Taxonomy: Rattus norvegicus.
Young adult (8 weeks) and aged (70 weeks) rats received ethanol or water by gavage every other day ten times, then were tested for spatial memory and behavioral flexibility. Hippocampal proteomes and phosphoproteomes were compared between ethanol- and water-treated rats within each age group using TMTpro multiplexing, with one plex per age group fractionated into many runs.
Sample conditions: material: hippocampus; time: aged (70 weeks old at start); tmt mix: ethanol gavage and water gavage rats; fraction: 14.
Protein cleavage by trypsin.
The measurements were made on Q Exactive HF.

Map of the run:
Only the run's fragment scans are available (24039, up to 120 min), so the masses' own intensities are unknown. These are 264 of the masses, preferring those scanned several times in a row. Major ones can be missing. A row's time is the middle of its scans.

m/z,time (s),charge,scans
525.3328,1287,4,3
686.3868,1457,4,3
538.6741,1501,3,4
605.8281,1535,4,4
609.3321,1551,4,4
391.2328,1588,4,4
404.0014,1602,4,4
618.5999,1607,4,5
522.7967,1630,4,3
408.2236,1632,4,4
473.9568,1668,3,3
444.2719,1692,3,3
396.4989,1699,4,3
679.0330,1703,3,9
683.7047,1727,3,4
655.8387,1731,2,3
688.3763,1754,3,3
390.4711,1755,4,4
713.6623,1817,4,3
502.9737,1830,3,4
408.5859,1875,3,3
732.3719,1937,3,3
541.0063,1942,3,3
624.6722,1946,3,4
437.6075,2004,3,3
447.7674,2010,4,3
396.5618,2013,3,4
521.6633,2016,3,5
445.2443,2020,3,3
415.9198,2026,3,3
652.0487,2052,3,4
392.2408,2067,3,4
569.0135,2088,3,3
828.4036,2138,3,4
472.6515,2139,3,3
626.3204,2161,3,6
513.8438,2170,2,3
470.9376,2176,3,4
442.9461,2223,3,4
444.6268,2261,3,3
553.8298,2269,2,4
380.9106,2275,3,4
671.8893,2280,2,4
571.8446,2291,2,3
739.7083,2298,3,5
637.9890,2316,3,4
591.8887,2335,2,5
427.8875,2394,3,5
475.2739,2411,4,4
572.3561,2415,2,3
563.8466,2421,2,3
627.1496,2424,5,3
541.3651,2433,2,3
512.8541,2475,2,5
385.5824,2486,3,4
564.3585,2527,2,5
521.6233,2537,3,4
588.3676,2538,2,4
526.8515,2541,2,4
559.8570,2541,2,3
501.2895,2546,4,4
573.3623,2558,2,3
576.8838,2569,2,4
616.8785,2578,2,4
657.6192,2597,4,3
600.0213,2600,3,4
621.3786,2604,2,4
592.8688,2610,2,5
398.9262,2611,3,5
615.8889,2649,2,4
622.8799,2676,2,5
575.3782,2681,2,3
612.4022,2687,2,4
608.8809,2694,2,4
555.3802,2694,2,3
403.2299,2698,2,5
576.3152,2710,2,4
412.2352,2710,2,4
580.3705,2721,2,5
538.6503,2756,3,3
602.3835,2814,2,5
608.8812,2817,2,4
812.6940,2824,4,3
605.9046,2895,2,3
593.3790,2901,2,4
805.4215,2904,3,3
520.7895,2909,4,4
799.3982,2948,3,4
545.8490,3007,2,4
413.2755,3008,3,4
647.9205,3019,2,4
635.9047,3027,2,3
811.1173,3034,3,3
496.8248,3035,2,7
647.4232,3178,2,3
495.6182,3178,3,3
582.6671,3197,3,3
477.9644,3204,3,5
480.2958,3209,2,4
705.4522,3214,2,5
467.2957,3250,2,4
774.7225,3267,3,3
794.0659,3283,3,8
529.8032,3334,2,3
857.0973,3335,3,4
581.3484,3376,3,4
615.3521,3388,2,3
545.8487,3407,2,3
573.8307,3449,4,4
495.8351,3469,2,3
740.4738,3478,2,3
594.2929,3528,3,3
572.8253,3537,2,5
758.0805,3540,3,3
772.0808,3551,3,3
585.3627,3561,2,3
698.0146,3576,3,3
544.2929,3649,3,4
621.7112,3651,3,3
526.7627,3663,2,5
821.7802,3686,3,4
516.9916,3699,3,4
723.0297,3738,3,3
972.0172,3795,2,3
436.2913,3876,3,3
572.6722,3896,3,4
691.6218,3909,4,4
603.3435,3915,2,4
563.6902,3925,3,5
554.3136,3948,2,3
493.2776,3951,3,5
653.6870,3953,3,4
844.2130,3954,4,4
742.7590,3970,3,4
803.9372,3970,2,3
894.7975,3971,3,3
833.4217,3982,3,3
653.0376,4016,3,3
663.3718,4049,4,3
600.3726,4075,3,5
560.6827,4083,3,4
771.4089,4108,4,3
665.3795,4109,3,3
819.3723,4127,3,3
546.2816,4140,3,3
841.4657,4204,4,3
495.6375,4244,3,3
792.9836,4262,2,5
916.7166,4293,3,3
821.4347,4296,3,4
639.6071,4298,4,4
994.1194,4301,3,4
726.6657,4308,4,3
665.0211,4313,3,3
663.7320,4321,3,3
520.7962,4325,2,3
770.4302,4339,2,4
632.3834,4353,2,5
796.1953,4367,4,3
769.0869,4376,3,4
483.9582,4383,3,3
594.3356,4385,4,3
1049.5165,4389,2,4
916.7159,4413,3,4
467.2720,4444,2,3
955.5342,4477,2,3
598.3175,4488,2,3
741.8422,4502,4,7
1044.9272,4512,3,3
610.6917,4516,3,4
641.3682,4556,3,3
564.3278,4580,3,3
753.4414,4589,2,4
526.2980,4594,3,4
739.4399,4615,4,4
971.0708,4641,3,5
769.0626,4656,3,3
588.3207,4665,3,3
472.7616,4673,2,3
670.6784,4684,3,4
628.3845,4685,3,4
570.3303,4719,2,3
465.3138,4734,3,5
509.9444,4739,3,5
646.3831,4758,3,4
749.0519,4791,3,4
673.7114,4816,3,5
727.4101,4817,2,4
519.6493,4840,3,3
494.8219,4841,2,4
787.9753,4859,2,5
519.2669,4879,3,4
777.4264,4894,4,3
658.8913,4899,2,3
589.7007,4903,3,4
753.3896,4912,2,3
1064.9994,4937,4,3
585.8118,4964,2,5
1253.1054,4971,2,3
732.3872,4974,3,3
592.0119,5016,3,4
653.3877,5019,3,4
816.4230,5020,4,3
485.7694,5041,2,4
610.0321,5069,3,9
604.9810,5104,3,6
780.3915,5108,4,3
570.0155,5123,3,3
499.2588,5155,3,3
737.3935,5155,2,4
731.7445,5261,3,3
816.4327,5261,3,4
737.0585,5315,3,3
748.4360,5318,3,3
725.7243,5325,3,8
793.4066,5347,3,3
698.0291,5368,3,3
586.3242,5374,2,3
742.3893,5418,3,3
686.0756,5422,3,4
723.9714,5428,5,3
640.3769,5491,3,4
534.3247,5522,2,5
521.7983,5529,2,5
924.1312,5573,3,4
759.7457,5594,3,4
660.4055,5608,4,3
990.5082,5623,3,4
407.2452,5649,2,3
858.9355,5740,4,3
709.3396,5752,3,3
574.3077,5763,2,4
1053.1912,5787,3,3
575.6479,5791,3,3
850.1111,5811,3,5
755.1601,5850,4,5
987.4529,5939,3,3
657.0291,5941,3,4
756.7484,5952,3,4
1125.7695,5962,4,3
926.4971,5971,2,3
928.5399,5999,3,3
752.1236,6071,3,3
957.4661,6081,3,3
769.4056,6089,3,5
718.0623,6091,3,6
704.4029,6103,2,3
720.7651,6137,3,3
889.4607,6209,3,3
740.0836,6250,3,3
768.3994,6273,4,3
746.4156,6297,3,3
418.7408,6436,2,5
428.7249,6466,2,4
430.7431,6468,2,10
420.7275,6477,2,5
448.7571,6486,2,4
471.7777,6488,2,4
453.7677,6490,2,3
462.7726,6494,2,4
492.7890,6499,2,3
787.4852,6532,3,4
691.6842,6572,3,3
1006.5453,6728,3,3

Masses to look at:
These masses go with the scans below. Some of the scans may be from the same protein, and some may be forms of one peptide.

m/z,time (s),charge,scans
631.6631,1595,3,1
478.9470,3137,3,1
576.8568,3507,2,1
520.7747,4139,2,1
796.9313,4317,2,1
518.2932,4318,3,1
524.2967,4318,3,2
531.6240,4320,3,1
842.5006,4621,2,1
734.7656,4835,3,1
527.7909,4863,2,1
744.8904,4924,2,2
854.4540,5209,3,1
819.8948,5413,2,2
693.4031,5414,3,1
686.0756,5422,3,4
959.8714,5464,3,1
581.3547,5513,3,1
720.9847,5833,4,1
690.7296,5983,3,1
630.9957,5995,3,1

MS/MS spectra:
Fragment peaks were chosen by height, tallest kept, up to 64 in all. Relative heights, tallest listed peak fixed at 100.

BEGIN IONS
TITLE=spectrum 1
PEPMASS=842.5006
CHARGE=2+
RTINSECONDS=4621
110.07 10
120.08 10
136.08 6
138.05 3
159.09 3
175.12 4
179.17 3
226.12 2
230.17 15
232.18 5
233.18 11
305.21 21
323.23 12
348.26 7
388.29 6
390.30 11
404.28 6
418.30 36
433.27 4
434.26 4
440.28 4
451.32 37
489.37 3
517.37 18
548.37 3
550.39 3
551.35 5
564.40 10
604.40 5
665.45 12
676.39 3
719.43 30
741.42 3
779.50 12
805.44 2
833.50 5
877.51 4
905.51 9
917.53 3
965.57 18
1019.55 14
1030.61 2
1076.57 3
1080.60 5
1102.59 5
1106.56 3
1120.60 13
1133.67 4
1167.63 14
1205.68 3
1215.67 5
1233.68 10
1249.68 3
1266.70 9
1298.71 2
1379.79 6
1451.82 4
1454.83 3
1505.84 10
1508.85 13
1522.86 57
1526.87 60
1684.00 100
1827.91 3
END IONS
Leading candidate: (tmtpro)-LVSDWNTLK(tmtpro) [very strong, 99%]
Protein: SH3 domain-binding protein 1 (Sh3bp1, D3ZFJ3)
Fragment annotation: immonium W 159.09 | tag ion 305.21 | a1 390.30 | b1 418.30 | y1 451.32 | a2 489.37 | b2 517.37 | y2 564.40 | b3 604.40 | y3 665.45 | b4 719.43 | y4 779.50 | parent-H2O++ 833.50 | a5 877.51 | b5 905.51 | y5 965.57 | b6 1019.55 | y6 1080.60 | b7-H2O 1102.59 | b7 1120.60 | y7 1167.63 | a8 1205.68 | b8-H2O 1215.67 | b8 1233.68 | y8-NH3 1249.68 | y8 1266.70 | parent 1684.00

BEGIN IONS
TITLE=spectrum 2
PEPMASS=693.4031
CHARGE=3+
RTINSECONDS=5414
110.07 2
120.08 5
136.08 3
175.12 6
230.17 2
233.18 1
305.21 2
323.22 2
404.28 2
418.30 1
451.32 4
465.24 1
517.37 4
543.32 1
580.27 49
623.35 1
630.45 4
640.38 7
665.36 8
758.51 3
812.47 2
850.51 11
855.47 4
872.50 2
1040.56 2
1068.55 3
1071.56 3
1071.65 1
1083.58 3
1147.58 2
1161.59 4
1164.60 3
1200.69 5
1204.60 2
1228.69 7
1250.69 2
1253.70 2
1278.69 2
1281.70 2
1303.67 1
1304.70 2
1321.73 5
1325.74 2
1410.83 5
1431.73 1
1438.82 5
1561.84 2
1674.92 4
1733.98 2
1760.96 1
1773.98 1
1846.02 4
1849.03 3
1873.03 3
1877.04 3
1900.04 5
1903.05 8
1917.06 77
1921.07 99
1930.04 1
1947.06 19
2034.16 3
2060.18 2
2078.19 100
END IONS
Leading candidate: (tmtpro)-VLIQVGYEPLPPTIGR + a sodium ion in place of a proton (+21.982 Da) (site open) [weak, 40%]
Protein: Mitochondrial carrier homolog 2 (Mtch2, A0A0G2K7P7), if the peptide is right
Fragment annotation: immonium Y 136.08 | y1 175.12 | tag ion 305.21 | b1 404.28 | b2 517.37 | y5 543.32 | y6-NH3 623.35 | b3 630.45 | y6 640.38 | b4 758.51 | y8 850.51 | y10-NH3 1147.58 | y10 1164.60 | a8 1200.69 | y11-NH3 1204.60 | b8 1228.69 | y12-NH3 1303.67 | b9 1325.74 | a10 1410.83 | y13-NH3 1431.73 | b10 1438.82 | y14 1561.84 | y15 1674.92 | b13 1733.98 | parent 2078.19

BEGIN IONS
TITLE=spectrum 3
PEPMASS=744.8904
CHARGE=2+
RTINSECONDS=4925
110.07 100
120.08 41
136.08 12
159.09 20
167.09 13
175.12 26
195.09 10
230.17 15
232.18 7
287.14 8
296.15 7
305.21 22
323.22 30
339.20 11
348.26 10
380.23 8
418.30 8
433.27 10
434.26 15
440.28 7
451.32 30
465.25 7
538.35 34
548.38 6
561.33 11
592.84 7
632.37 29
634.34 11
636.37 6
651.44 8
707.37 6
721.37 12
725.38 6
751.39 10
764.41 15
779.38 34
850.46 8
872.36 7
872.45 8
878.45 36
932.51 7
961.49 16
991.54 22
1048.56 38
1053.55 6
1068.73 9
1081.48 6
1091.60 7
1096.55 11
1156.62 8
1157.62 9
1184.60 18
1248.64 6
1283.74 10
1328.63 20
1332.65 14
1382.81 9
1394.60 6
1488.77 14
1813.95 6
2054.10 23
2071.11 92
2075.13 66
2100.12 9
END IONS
Leading candidate: (tmtpro)-QC(cam)WVLGHWV [strong, 95%]
Protein: Germ cell-specific gene 1-like protein (Gsg1l, D3ZK93)
Fragment annotation: immonium H 110.07 | immonium W 159.09 | tag ion 305.21 | b1 433.27 | a3 751.39 | b3 779.38 | a4 850.46 | b4 878.45 | b5 991.54 | b6 1048.56 | parent 1488.77

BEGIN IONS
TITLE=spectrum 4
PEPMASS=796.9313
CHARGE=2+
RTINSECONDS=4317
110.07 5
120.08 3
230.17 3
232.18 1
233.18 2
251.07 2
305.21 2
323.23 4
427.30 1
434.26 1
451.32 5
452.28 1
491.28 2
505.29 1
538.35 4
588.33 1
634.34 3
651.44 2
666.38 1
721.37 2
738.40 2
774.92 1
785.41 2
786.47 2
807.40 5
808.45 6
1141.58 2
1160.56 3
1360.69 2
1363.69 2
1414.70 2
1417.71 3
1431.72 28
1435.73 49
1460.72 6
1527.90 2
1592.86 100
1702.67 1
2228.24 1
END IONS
Leading candidate: (tmtpro)-FAFDYATK(tmtpro) with a sodium ion in place of a proton (+21.982 Da); the site is not settled [weak, 40%]
Protein: Isocitrate dehydrogenase [NAD] subunit beta, mitochondrial (Idh3B, Q68FX0), if the peptide is right
Fragment annotation: immonium F 120.08 | tag ion 305.21 | y1 451.32 | b1 452.28 | y4 786.47 | b4 807.40 | y7 1141.58 | parent 1592.86

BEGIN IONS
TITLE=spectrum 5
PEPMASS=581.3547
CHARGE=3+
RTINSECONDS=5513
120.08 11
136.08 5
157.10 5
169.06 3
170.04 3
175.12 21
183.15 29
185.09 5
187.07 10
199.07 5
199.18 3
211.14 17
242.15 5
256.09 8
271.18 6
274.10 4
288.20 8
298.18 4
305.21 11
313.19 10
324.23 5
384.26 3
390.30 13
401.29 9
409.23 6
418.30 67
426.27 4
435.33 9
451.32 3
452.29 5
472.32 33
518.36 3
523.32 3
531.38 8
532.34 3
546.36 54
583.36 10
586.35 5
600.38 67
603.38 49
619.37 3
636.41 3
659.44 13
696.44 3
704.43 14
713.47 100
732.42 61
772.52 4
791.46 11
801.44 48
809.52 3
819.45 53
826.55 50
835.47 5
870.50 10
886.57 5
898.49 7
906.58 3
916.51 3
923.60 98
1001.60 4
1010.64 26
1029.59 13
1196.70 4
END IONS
Leading candidate: (tmtpro)-LQGESPLLQALIR [very strong, 99%]
Protein: Nuclear receptor interacting protein 2 (Nrip2, A0A8I6APM8)
Fragment annotation: internal SP-CO 157.10 | internal GE-H2O 169.06 | y1 175.12 | internal PL-CO 183.15 | internal SP 185.09 | internal GE 187.07 | internal PL 211.14 | internal LQ 242.15 | internal GES-H2O 256.09 | y2-NH3 271.18 | internal GES 274.10 | y2 288.20 | internal SPL 298.18 | tag ion 305.21 | internal LQA 313.19 | internal PLL 324.23 | y3-NH3 384.26 | a1 390.30 | y3 401.29 | b1 418.30 | internal LLQA 426.27 | internal PLLQ 452.29 | y4 472.32 | a2 518.36 | internal PLLQA 523.32 | b2 546.36 | y5-NH3 583.36 | b3-NH3 586.35 | y5 600.38 | b3 603.38 | internal PLLQAL 636.41 | y6-NH3 696.44 | a4 704.43 | y6 713.47 | b4 732.42 | a5 791.46 | b5-H2O 801.44 | y7-NH3 809.52 | b5 819.45 | y7 826.55 | b6-H2O 898.49 | y8-NH3 906.58 | b6 916.51 | y8 923.60 | a7 1001.60 | y9 1010.64 | b7 1029.59 | y11 1196.70

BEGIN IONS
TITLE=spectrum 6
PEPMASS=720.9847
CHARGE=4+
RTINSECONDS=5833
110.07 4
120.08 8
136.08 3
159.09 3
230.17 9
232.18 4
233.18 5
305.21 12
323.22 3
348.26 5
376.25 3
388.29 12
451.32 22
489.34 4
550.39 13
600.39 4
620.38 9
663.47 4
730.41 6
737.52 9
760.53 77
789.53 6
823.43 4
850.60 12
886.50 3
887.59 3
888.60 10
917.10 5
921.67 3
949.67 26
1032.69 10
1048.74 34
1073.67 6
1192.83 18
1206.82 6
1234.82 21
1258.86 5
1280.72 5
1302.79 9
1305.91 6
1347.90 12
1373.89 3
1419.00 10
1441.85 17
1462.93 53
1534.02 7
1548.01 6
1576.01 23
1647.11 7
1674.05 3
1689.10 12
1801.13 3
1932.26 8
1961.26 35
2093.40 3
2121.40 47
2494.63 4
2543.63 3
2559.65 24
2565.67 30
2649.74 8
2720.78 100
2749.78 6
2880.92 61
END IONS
Leading candidate: (tmtpro)-K(tmtpro)IVVWLDLLK(tmtpro)PIVK(tmtpro) [very strong, 99%]
Protein: FERM, ARHGEF and pleckstrin domain-containing protein 1 (Farp1, F1LYQ8)
Fragment annotation: immonium W 159.09 | tag ion 305.21 | y1 451.32 | y2 550.39 | y3 663.47 | b1 737.52 | y4 760.53 | b2 850.60 | y10++ 917.10 | a3 921.67 | b3 949.67 | b4 1048.74 | y5 1192.83 | a5 1206.82 | b5 1234.82 | y6 1305.91 | b6 1347.90 | y7 1419.00 | b7 1462.93 | y8 1534.02 | a8 1548.01 | b8 1576.01 | y9 1647.11 | b9 1689.10 | y11 1932.26 | a10 2093.40 | b10 2121.40 | parent 2880.92

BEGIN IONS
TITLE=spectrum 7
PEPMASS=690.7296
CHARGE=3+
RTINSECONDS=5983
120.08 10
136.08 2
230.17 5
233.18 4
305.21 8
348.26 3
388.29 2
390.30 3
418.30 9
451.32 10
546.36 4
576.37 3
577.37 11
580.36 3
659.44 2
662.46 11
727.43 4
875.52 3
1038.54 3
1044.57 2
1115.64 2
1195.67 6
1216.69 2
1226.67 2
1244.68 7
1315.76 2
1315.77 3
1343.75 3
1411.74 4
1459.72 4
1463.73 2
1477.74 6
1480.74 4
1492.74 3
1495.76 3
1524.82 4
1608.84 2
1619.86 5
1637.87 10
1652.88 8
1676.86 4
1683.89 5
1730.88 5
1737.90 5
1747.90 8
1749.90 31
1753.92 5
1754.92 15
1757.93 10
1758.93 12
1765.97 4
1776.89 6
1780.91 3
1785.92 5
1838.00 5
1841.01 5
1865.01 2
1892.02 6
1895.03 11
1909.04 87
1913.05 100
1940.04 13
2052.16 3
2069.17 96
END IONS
Leading candidate: not identified

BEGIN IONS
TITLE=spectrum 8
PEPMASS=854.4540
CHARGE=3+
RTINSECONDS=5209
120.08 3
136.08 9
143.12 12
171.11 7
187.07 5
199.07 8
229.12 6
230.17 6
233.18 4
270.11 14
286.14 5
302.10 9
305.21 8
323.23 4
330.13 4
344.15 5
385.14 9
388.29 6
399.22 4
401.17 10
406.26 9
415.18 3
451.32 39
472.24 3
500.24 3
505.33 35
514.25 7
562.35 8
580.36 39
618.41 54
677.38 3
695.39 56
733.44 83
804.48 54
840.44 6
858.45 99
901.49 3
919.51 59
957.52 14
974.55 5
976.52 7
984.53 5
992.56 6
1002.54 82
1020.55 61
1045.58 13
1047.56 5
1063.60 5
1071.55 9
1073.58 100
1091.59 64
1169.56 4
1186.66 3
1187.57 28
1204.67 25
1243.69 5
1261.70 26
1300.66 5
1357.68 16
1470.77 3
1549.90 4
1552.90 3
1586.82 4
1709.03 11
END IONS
Leading candidate: (tmtpro)-TVIDADTALGIDDVYDEK(tmtpro) [very strong, 99%]
Protein: Potassium voltage-gated channel subfamily Q member 5 (Kcnq5, F1LY25)
Fragment annotation: immonium Y 136.08 | internal LG-CO 143.12 | internal LG 171.11 | internal DA 187.07 | internal ID 229.12 | internal GID 286.14 | internal DAD 302.10 | tag ion 305.21 | internal DDV 330.13 | internal IDD 344.15 | internal VIDA 399.22 | internal GIDD 401.17 | b1 406.26 | internal IDAD 415.18 | y1 451.32 | b2 505.33 | y2-H2O 562.35 | y2 580.36 | b3 618.41 | y3-H2O 677.38 | y3 695.39 | b4 733.44 | b5 804.48 | y4-H2O 840.44 | y4 858.45 | b6-H2O 901.49 | b6 919.51 | y5 957.52 | a7 992.56 | b7-H2O 1002.54 | b7 1020.55 | a8 1063.60 | b8-H2O 1073.58 | b8 1091.59 | y7-H2O 1169.56 | b9-H2O 1186.66 | y7 1187.57 | b9 1204.67 | b10-H2O 1243.69 | b10 1261.70 | y8 1300.66 | y9 1357.68 | y10 1470.77 | b13-H2O 1586.82

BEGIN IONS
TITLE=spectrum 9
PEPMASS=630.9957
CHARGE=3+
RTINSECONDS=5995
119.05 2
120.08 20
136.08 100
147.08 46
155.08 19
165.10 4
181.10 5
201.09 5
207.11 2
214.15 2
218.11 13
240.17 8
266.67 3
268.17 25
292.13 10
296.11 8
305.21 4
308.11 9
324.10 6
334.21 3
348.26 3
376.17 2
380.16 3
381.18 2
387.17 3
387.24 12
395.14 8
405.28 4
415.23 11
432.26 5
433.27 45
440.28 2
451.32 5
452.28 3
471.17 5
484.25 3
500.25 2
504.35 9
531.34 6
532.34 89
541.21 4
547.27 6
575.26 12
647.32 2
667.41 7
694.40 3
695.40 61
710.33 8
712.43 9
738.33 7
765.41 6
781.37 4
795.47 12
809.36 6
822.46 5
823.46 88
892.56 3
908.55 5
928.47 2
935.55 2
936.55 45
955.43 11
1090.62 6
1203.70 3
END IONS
Leading candidate: (tmtpro)-QVYQLPGLFC(cam)YAQ [very strong, 99%]
Protein: Mitochondrial carrier homolog 2 (Mtch2, A0A0G2K7P7)
Fragment annotation: immonium F 120.08 | immonium Y 136.08 | y1 147.08 | internal PG 155.08 | y2-NH3 201.09 | y2 218.11 | internal LPG 268.17 | internal YQ 292.13 | internal C(cam)Y-CO 296.11 | tag ion 305.21 | internal FC(cam) 308.11 | internal C(cam)Y 324.10 | y3 381.18 | internal C(cam)YA 395.14 | a1 405.28 | internal PGLF 415.23 | b1 433.27 | internal FC(cam)Y 471.17 | a2 504.35 | b2 532.34 | y4 541.21 | internal PGLFC(cam) 575.26 | a3 667.41 | b3 695.40 | internal PGLFC(cam)Y 738.33 | a4 795.47 | b4 823.46 | a5 908.55 | b5 936.55 | y8 955.43 | b7 1090.62 | b8 1203.70

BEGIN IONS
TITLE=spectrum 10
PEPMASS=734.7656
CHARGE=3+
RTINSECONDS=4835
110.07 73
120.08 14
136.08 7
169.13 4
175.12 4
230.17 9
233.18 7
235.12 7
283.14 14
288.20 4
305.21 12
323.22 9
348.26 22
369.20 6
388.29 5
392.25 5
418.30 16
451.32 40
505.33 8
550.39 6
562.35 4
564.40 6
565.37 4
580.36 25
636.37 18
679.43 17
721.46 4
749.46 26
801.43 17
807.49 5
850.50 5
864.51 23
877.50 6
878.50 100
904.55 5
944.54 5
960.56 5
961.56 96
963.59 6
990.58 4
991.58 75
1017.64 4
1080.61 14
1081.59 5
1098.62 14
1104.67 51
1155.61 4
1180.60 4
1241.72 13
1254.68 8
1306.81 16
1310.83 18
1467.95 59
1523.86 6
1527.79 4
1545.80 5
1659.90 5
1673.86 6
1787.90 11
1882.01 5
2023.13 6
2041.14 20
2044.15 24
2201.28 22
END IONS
Leading candidate: (tmtpro)-LSMLEIIHPGQVEK(tmtpro) [very strong, 99%]
Protein: IQ calmodulin-binding motif-containing protein 1 (Iqcb1, A0A8I5ZLP5)
Fragment annotation: immonium H 110.07 | internal HP 235.12 | internal PGQ 283.14 | tag ion 305.21 | b1 418.30 | y1 451.32 | b2 505.33 | y2-H2O 562.35 | y2 580.36 | b3 636.37 | y3 679.43 | a4 721.46 | b4 749.46 | y4 807.49 | a5 850.50 | y5 864.51 | b5 878.50 | y6-NH3 944.54 | y6 961.56 | a6 963.59 | b6 991.58 | y7-H2O 1080.61 | y7-NH3 1081.59 | y7 1098.62 | b7 1104.67 | b8 1241.72 | b11 1523.86

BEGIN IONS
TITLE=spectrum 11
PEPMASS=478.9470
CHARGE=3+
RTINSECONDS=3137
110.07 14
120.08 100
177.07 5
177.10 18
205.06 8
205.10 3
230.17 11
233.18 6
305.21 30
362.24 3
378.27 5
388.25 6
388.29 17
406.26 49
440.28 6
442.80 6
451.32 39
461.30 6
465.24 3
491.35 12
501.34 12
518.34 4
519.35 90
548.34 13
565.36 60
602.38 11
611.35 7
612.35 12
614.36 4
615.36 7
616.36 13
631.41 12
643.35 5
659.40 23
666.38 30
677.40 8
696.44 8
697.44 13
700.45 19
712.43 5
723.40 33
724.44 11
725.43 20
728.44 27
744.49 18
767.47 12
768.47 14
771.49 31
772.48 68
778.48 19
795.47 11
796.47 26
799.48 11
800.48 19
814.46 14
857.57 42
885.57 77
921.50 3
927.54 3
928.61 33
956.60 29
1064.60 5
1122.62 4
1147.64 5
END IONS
Leading candidate: (tmtpro)-TIM(ox)GFNK(tmtpro) [very strong, 99%]
Protein: Very-long-chain 3-oxoacyl-CoA reductase (Hsd17b12, Q6P7R8)
Fragment annotation: immonium F 120.08 | tag ion 305.21 | a1 378.27 | b1 406.26 | y1 451.32 | a2 491.35 | b2-H2O 501.34 | b2 519.35 | y2-NH3 548.34 | y2 565.36 | b3-CH4SO 602.38 | b4-CH4SO 659.40 | b3 666.38 | y3 712.43 | b4 723.40

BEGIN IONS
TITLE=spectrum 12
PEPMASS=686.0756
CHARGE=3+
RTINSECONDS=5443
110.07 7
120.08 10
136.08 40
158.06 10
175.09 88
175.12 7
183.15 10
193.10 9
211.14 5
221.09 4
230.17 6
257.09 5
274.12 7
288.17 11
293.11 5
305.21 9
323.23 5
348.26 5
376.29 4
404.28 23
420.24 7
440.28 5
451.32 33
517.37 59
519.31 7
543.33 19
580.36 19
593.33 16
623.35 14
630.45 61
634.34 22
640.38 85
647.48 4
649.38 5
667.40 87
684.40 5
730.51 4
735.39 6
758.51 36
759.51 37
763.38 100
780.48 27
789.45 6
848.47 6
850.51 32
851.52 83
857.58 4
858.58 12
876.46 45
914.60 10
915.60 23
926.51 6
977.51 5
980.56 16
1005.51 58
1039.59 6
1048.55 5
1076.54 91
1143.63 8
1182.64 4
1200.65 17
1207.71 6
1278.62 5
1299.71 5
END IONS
Leading candidate: (tmtpro)-VLIQVGYEPLPPTIGR [very strong, 99%]
Protein: Mitochondrial carrier homolog 2 (Mtch2, A0A0G2K7P7)
Fragment annotation: immonium Y 136.08 | y1 175.12 | tag ion 305.21 | a1 376.29 | b1 404.28 | b2 517.37 | y5 543.33 | y6-NH3 623.35 | b3 630.45 | y6 640.38 | a4 730.51 | b4 758.51 | y8 850.51 | b5 857.58 | b6 914.60

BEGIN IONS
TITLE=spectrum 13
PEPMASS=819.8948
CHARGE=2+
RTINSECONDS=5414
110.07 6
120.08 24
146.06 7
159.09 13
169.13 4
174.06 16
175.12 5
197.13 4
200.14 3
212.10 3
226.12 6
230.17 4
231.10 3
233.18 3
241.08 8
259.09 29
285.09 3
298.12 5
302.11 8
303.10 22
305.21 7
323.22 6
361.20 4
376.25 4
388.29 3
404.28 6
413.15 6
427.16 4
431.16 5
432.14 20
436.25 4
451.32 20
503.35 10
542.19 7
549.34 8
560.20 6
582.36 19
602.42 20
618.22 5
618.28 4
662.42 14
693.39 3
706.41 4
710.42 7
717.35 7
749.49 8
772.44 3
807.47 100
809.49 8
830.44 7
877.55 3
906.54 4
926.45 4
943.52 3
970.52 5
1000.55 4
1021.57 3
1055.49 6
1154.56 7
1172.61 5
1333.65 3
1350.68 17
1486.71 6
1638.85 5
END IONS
Leading candidate: (ac)-MEEWDVPQMK(tmtpro) [very strong, 99%]
Protein: G protein subunit gamma 13 (Gng13, G3V8Y0)
Fragment annotation: a1 146.06 | immonium W 159.09 | internal VP-CO 169.13 | b1 174.06 | internal VP 197.13 | internal PQ 226.12 | internal EE-CO 231.10 | internal EE-H2O 241.08 | internal EE 259.09 | b2-H2O 285.09 | internal WD 302.11 | b2 303.10 | tag ion 305.21 | internal EWD-H2O 413.15 | internal EWD 431.16 | b3 432.14 | y1 451.32 | internal EEWD 560.20 | y2 582.36 | b4 618.22 | y3-NH3 693.39 | y3 710.42 | y4 807.47 | y5 906.54 | y6 1021.57
Apparently also in the isolation window: (tmtpro)-VVVFQTQPVVENFAFQGSR/3 at m/z 819.45, with y1 175.12 | b2 503.35 | b3 602.42 | b4 749.49 | b5 877.55 | y8 926.45 | y9 1055.49 | y10 1154.56 | y12 1350.68

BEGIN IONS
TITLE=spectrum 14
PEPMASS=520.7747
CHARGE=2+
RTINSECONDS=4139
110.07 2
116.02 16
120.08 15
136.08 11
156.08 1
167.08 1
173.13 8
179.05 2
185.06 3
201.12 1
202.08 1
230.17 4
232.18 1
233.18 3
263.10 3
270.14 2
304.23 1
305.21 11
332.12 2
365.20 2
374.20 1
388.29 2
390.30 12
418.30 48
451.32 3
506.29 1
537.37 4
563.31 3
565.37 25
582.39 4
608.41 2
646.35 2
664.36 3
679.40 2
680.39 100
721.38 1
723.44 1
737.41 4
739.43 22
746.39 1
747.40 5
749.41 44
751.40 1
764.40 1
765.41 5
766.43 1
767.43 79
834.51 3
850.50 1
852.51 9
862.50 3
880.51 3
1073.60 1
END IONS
Leading candidate: no peptide assigned

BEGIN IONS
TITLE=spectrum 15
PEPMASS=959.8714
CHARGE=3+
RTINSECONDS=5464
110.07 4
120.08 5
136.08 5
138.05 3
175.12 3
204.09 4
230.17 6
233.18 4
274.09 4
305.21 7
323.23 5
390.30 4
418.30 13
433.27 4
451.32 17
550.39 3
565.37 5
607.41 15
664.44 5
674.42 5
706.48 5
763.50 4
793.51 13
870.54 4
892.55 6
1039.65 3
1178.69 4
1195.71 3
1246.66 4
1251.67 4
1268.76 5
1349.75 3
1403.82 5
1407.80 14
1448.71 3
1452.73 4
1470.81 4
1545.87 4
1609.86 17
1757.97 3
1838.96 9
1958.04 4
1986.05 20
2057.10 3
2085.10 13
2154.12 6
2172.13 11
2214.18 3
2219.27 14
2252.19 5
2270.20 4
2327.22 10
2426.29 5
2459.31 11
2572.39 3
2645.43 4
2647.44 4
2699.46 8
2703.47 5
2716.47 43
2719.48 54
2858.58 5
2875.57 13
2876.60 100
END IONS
Leading candidate: (tmtpro)-IFVVEFRPDSDTQFVSVGVK(tmtpro) [very strong, 99%]
Protein: EMAP like 6 (Eml6, A0ABK0LRF1)
Fragment annotation: immonium F 120.08 | tag ion 305.21 | a1 390.30 | b1 418.30 | y1 451.32 | y2 550.39 | b2 565.37 | y3 607.41 | b3 664.44 | y4 706.48 | b4 763.50 | y5 793.51 | b5 892.55 | y7 1039.65 | b7-NH3 1178.69 | b7 1195.71 | y9 1268.76 | b9 1407.80 | y11 1470.81 | b11 1609.86 | b13 1838.96 | a14 1958.04 | b14 1986.05 | a15 2057.10 | b15 2085.10 | b16-H2O 2154.12 | b16 2172.13 | y17 2214.18

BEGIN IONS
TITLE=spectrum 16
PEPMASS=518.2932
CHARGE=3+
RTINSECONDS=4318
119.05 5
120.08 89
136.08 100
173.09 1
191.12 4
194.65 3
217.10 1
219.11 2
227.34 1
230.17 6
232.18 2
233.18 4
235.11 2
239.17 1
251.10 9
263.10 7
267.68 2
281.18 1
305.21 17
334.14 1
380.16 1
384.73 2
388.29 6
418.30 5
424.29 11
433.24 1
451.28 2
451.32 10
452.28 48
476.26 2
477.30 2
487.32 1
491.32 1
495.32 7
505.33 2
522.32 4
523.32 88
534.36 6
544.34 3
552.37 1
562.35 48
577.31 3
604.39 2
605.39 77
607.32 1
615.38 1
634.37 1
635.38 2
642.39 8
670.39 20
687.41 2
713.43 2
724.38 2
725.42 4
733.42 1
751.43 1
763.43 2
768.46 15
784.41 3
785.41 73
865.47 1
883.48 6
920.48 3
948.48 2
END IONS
Leading candidate: (tmtpro)-FAFDYAT(-h2o)K(tmtpro) [strong, 90%]
Protein: Isocitrate dehydrogenase [NAD] subunit beta, mitochondrial (Idh3B, Q68FX0)
Fragment annotation: immonium F 120.08 | immonium Y 136.08 | internal AF-CO 191.12 | internal AF 219.11 | internal YA 235.11 | internal FD 263.10 | y2++ 267.68 | tag ion 305.21 | internal AFD 334.14 | y4++ 384.73 | a1 424.29 | y5-H2O++ 433.24 | y1 451.32 | b1 452.28 | a2 495.32 | b2 523.32 | y2 534.36 | y3 605.39 | a3 642.39 | b3 670.39 | y4-NH3 751.43 | y4 768.46 | b4 785.41 | y5-H2O 865.47 | y5 883.48 | a5 920.48 | b5 948.48

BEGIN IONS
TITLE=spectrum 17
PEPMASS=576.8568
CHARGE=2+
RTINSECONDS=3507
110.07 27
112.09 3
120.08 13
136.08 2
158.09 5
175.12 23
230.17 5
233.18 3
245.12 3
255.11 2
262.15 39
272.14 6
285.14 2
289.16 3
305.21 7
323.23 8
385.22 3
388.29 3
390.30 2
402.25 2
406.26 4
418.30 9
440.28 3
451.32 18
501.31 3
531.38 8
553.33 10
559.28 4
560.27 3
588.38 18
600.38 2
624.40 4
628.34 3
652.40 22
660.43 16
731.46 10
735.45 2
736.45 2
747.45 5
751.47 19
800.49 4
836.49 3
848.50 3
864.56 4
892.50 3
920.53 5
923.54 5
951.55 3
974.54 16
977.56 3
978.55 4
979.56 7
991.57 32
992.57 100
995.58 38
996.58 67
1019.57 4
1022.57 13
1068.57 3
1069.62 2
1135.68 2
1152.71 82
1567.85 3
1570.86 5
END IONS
Leading candidate: (tmtpro)-TFVVLNR [very strong, 99%]
Protein: Sodium channel protein type 8 subunit alpha (Scn8a, O88420)
Fragment annotation: immonium R-NH3 112.09 | immonium F 120.08 | y1-NH3 158.09 | y1 175.12 | y2-NH3 272.14 | y2 289.16 | tag ion 305.21 | y3-NH3 385.22 | y3 402.25 | b1 406.26 | y4 501.31 | b2 553.33 | y5 600.38 | a3 624.40 | b3 652.40 | y6 747.45 | b4 751.47 | b5 864.56 | parent 1152.71

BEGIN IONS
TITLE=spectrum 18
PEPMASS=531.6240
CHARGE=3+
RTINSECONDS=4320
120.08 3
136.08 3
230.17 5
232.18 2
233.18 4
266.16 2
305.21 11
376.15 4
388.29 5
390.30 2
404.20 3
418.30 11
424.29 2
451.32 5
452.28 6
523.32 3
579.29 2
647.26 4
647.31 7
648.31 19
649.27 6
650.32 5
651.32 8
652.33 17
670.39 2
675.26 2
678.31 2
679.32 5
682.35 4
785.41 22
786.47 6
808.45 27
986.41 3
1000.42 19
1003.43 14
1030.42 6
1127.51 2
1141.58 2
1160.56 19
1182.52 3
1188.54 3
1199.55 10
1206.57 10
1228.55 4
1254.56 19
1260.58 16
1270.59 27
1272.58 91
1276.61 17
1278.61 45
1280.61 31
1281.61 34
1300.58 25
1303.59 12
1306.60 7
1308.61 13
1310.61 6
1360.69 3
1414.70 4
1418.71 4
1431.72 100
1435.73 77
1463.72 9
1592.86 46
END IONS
Leading candidate: (tmtpro)-FAFDYATK(tmtpro) and a sodium ion in place of a proton (+21.982 Da), position not fixed by the fragments [weak, 40%]
Protein: Isocitrate dehydrogenase [NAD] subunit beta, mitochondrial (Idh3B, Q68FX0), if the peptide is right
Fragment annotation: immonium F 120.08 | immonium Y 136.08 | tag ion 305.21 | a1 424.29 | y1 451.32 | b1 452.28 | b2 523.32 | b3 670.39 | y4 786.47 | y7 1141.58 | parent 1592.86

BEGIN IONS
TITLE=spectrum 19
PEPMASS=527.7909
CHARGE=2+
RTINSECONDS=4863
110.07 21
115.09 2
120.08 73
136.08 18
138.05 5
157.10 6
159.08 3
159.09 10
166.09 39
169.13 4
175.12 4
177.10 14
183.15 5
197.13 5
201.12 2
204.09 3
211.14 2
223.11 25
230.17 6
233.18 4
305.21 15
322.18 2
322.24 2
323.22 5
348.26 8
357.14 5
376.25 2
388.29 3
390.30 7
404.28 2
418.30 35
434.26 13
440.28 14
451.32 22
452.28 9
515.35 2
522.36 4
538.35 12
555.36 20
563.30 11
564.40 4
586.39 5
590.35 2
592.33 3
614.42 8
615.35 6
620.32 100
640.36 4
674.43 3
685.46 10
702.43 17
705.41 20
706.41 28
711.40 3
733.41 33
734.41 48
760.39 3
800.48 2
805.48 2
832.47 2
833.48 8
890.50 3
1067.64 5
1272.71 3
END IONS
Leading candidate: (tmtpro)-EEGIVGF [very strong, 98%]
Protein: Mitochondrial carrier homolog 2 (Mtch2, A0A0G2K7P7)
Fragment annotation: immonium F 120.08 | y1 166.09 | y2 223.11 | tag ion 305.21 | y3 322.18 | b1 434.26 | b2 563.30 | a3 592.33 | b3 620.32 | a4 705.41 | b4 733.41 | b5 832.47

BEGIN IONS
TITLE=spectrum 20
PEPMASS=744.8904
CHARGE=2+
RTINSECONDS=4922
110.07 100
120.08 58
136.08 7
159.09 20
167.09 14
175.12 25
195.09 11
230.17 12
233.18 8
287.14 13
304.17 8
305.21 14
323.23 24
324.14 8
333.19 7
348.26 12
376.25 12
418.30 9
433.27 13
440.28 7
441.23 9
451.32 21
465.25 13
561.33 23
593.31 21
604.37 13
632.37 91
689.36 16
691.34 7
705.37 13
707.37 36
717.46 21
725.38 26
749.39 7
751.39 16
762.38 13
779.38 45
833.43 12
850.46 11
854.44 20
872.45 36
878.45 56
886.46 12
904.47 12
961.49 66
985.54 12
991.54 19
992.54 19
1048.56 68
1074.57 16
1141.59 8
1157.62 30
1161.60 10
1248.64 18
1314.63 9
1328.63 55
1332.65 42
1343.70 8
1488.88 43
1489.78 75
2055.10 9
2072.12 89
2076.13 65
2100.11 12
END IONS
The same precursor as scan 3 and at about the same time. Recurring here: that scan's b1, b3, b4, b5 and b6.
Leading candidate: (tmtpro)-QC(cam)WVLGHWV [very strong, 99%]
Protein: Germ cell-specific gene 1-like protein (Gsg1l, D3ZK93)
Fragment annotation: immonium H 110.07 | immonium W 159.09 | y2 304.17 | tag ion 305.21 | b1 433.27 | y3 441.23 | b2 593.31 | a3 751.39 | b3 779.38 | a4 850.46 | b4 878.45 | b5 991.54 | b5 isotope 992.54 | b6 1048.56

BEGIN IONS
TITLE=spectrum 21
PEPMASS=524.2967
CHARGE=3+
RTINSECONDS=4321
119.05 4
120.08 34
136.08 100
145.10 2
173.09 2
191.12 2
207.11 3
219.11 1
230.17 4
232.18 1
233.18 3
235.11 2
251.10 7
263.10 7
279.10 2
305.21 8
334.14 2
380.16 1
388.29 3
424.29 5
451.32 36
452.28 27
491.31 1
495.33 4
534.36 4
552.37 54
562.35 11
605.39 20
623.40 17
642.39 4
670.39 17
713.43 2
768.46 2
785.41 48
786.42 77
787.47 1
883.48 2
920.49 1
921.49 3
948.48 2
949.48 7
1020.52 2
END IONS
Compared with scan 16, this peptide measures about 18.01 Da heavier. The peaks in common include that scan's b1, b3, b4, b5 and y1. Shifted by that mass: that scan's y2 to 552.37, y3 to 623.40.
Leading candidate: (tmtpro)-FAFDYATK(tmtpro) [very strong, 99%]
Protein: Isocitrate dehydrogenase [NAD] subunit beta, mitochondrial (Idh3B, Q68FX0)
Fragment annotation: immonium F 120.08 | immonium Y 136.08 | internal AT-CO 145.10 | internal AT 173.09 | internal AF-CO 191.12 | internal YA-CO 207.11 | internal AF 219.11 | internal YA 235.11 | internal DY-CO 251.10 | internal FD 263.10 | internal DY 279.10 | tag ion 305.21 | internal AFD 334.14 | a1 424.29 | y1 451.32 | b1 452.28 | a2 495.33 | y2-H2O 534.36 | y2 552.37 | y3-H2O 605.39 | y3 623.40 | a3 642.39 | b3 670.39 | y4-H2O 768.46 | b4 785.41 | y5-H2O 883.48 | a5 920.49 | b5 948.48

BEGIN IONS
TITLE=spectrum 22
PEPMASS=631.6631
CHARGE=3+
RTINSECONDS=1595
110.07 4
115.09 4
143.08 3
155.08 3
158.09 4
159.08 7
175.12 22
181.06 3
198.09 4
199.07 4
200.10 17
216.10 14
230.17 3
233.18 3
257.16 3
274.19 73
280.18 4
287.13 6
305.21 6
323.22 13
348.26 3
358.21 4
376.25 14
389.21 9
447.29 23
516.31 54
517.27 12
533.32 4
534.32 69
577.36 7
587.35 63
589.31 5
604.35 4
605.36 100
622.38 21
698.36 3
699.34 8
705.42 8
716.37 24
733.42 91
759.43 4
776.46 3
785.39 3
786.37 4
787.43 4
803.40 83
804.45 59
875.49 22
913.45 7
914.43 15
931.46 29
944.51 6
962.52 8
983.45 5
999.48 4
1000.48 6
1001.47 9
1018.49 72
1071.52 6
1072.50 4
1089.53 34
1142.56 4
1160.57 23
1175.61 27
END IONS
Leading candidate: (tmtpro)-AASAQAASQSQAQDVR [very strong, 99%]
Protein: Isocitrate dehydrogenase [NAD] subunit beta, mitochondrial (Idh3B, Q68FX0)
Fragment annotation: internal AA-CO 115.09 | internal AA 143.08 | y1-NH3 158.09 | internal AS 159.08 | y1 175.12 | internal SQ-H2O 198.09 | internal AQ 200.10 | internal SQ 216.10 | y2-NH3 257.16 | y2 274.19 | internal SAQ 287.13 | tag ion 305.21 | a1 348.26 | b1 376.25 | y3 389.21 | b2 447.29 | b3-H2O 516.31 | y4 517.27 | b3 534.32 | a4 577.36 | b4-H2O 587.35 | b4 605.36 | y6-H2O 698.36 | y6-NH3 699.34 | a5 705.42 | y6 716.37 | b5 733.42 | a6 776.46 | y7-H2O 785.39 | y7-NH3 786.37 | b6-NH3 787.43 | y7 803.40 | b6 804.45 | b7 875.49 | y8-H2O 913.45 | y8-NH3 914.43 | y8 931.46 | b8-H2O 944.51 | b8 962.52 | y9-H2O 1000.48 | y9-NH3 1001.47 | y9 1018.49 | y10-H2O 1071.52 | y10-NH3 1072.50 | y10 1089.53 | y11-H2O 1142.56 | y11 1160.57

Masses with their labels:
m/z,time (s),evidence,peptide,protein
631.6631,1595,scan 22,(tmtpro)-AASAQAASQSQAQDVR,Idh3B
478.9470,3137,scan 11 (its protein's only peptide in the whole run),(tmtpro)-TIM(ox)GFNK(tmtpro),Hsd17b12 (rests on one peptide)
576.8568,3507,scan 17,(tmtpro)-TFVVLNR,Scn8a
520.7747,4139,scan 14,unknown,-
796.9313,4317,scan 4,"(tmtpro)-FAFDYATK(tmtpro), carrying a sodium ion in place of a proton (+21.982 Da) at an undetermined site (only a guess)","Idh3B, if the peptide is right"
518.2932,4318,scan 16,(tmtpro)-FAFDYAT(-h2o)K(tmtpro),Idh3B
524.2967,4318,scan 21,(tmtpro)-FAFDYATK(tmtpro),Idh3B
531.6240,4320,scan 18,(tmtpro)-FAFDYATK(tmtpro) + a sodium ion in place of a proton (+21.982 Da) (site open) (only a guess),"Idh3B, if the peptide is right"
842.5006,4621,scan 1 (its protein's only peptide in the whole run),(tmtpro)-LVSDWNTLK(tmtpro),Sh3bp1 (rests on one peptide)
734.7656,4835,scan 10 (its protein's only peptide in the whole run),(tmtpro)-LSMLEIIHPGQVEK(tmtpro),Iqcb1 (rests on one peptide)
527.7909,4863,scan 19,(tmtpro)-EEGIVGF,Mtch2
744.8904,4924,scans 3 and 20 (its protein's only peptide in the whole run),(tmtpro)-QC(cam)WVLGHWV,Gsg1l (rests on one peptide)
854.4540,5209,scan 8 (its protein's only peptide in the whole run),(tmtpro)-TVIDADTALGIDDVYDEK(tmtpro),Kcnq5 (rests on one peptide)
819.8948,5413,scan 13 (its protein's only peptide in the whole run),(ac)-MEEWDVPQMK(tmtpro),Gng13 (rests on one peptide)
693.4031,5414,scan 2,(tmtpro)-VLIQVGYEPLPPTIGR with a sodium ion in place of a proton (+21.982 Da); the site is not settled (only a guess),"Mtch2, if the peptide is right"
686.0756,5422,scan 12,(tmtpro)-VLIQVGYEPLPPTIGR,Mtch2
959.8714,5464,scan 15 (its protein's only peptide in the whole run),(tmtpro)-IFVVEFRPDSDTQFVSVGVK(tmtpro),Eml6 (rests on one peptide)
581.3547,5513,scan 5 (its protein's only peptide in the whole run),(tmtpro)-LQGESPLLQALIR,Nrip2 (rests on one peptide)
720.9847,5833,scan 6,(tmtpro)-K(tmtpro)IVVWLDLLK(tmtpro)PIVK(tmtpro),Farp1
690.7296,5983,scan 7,unknown,-
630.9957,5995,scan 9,(tmtpro)-QVYQLPGLFC(cam)YAQ,Mtch2

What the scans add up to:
- Scans 9, 12 and 19: 3 peptides of Mitochondrial carrier homolog 2 (Mtch2, A0A0G2K7P7). These scans cover residues 26-41, 47-59 and 163-169 of its 294 residues. Scan 2 may belong here too.
- Scans 16, 21 and 22: 2 peptides of Isocitrate dehydrogenase [NAD] subunit beta, mitochondrial (Idh3B, Q68FX0). These scans cover residues 29-44 and 200-207 of its 385 residues. Scans 4 and 18 may belong here too.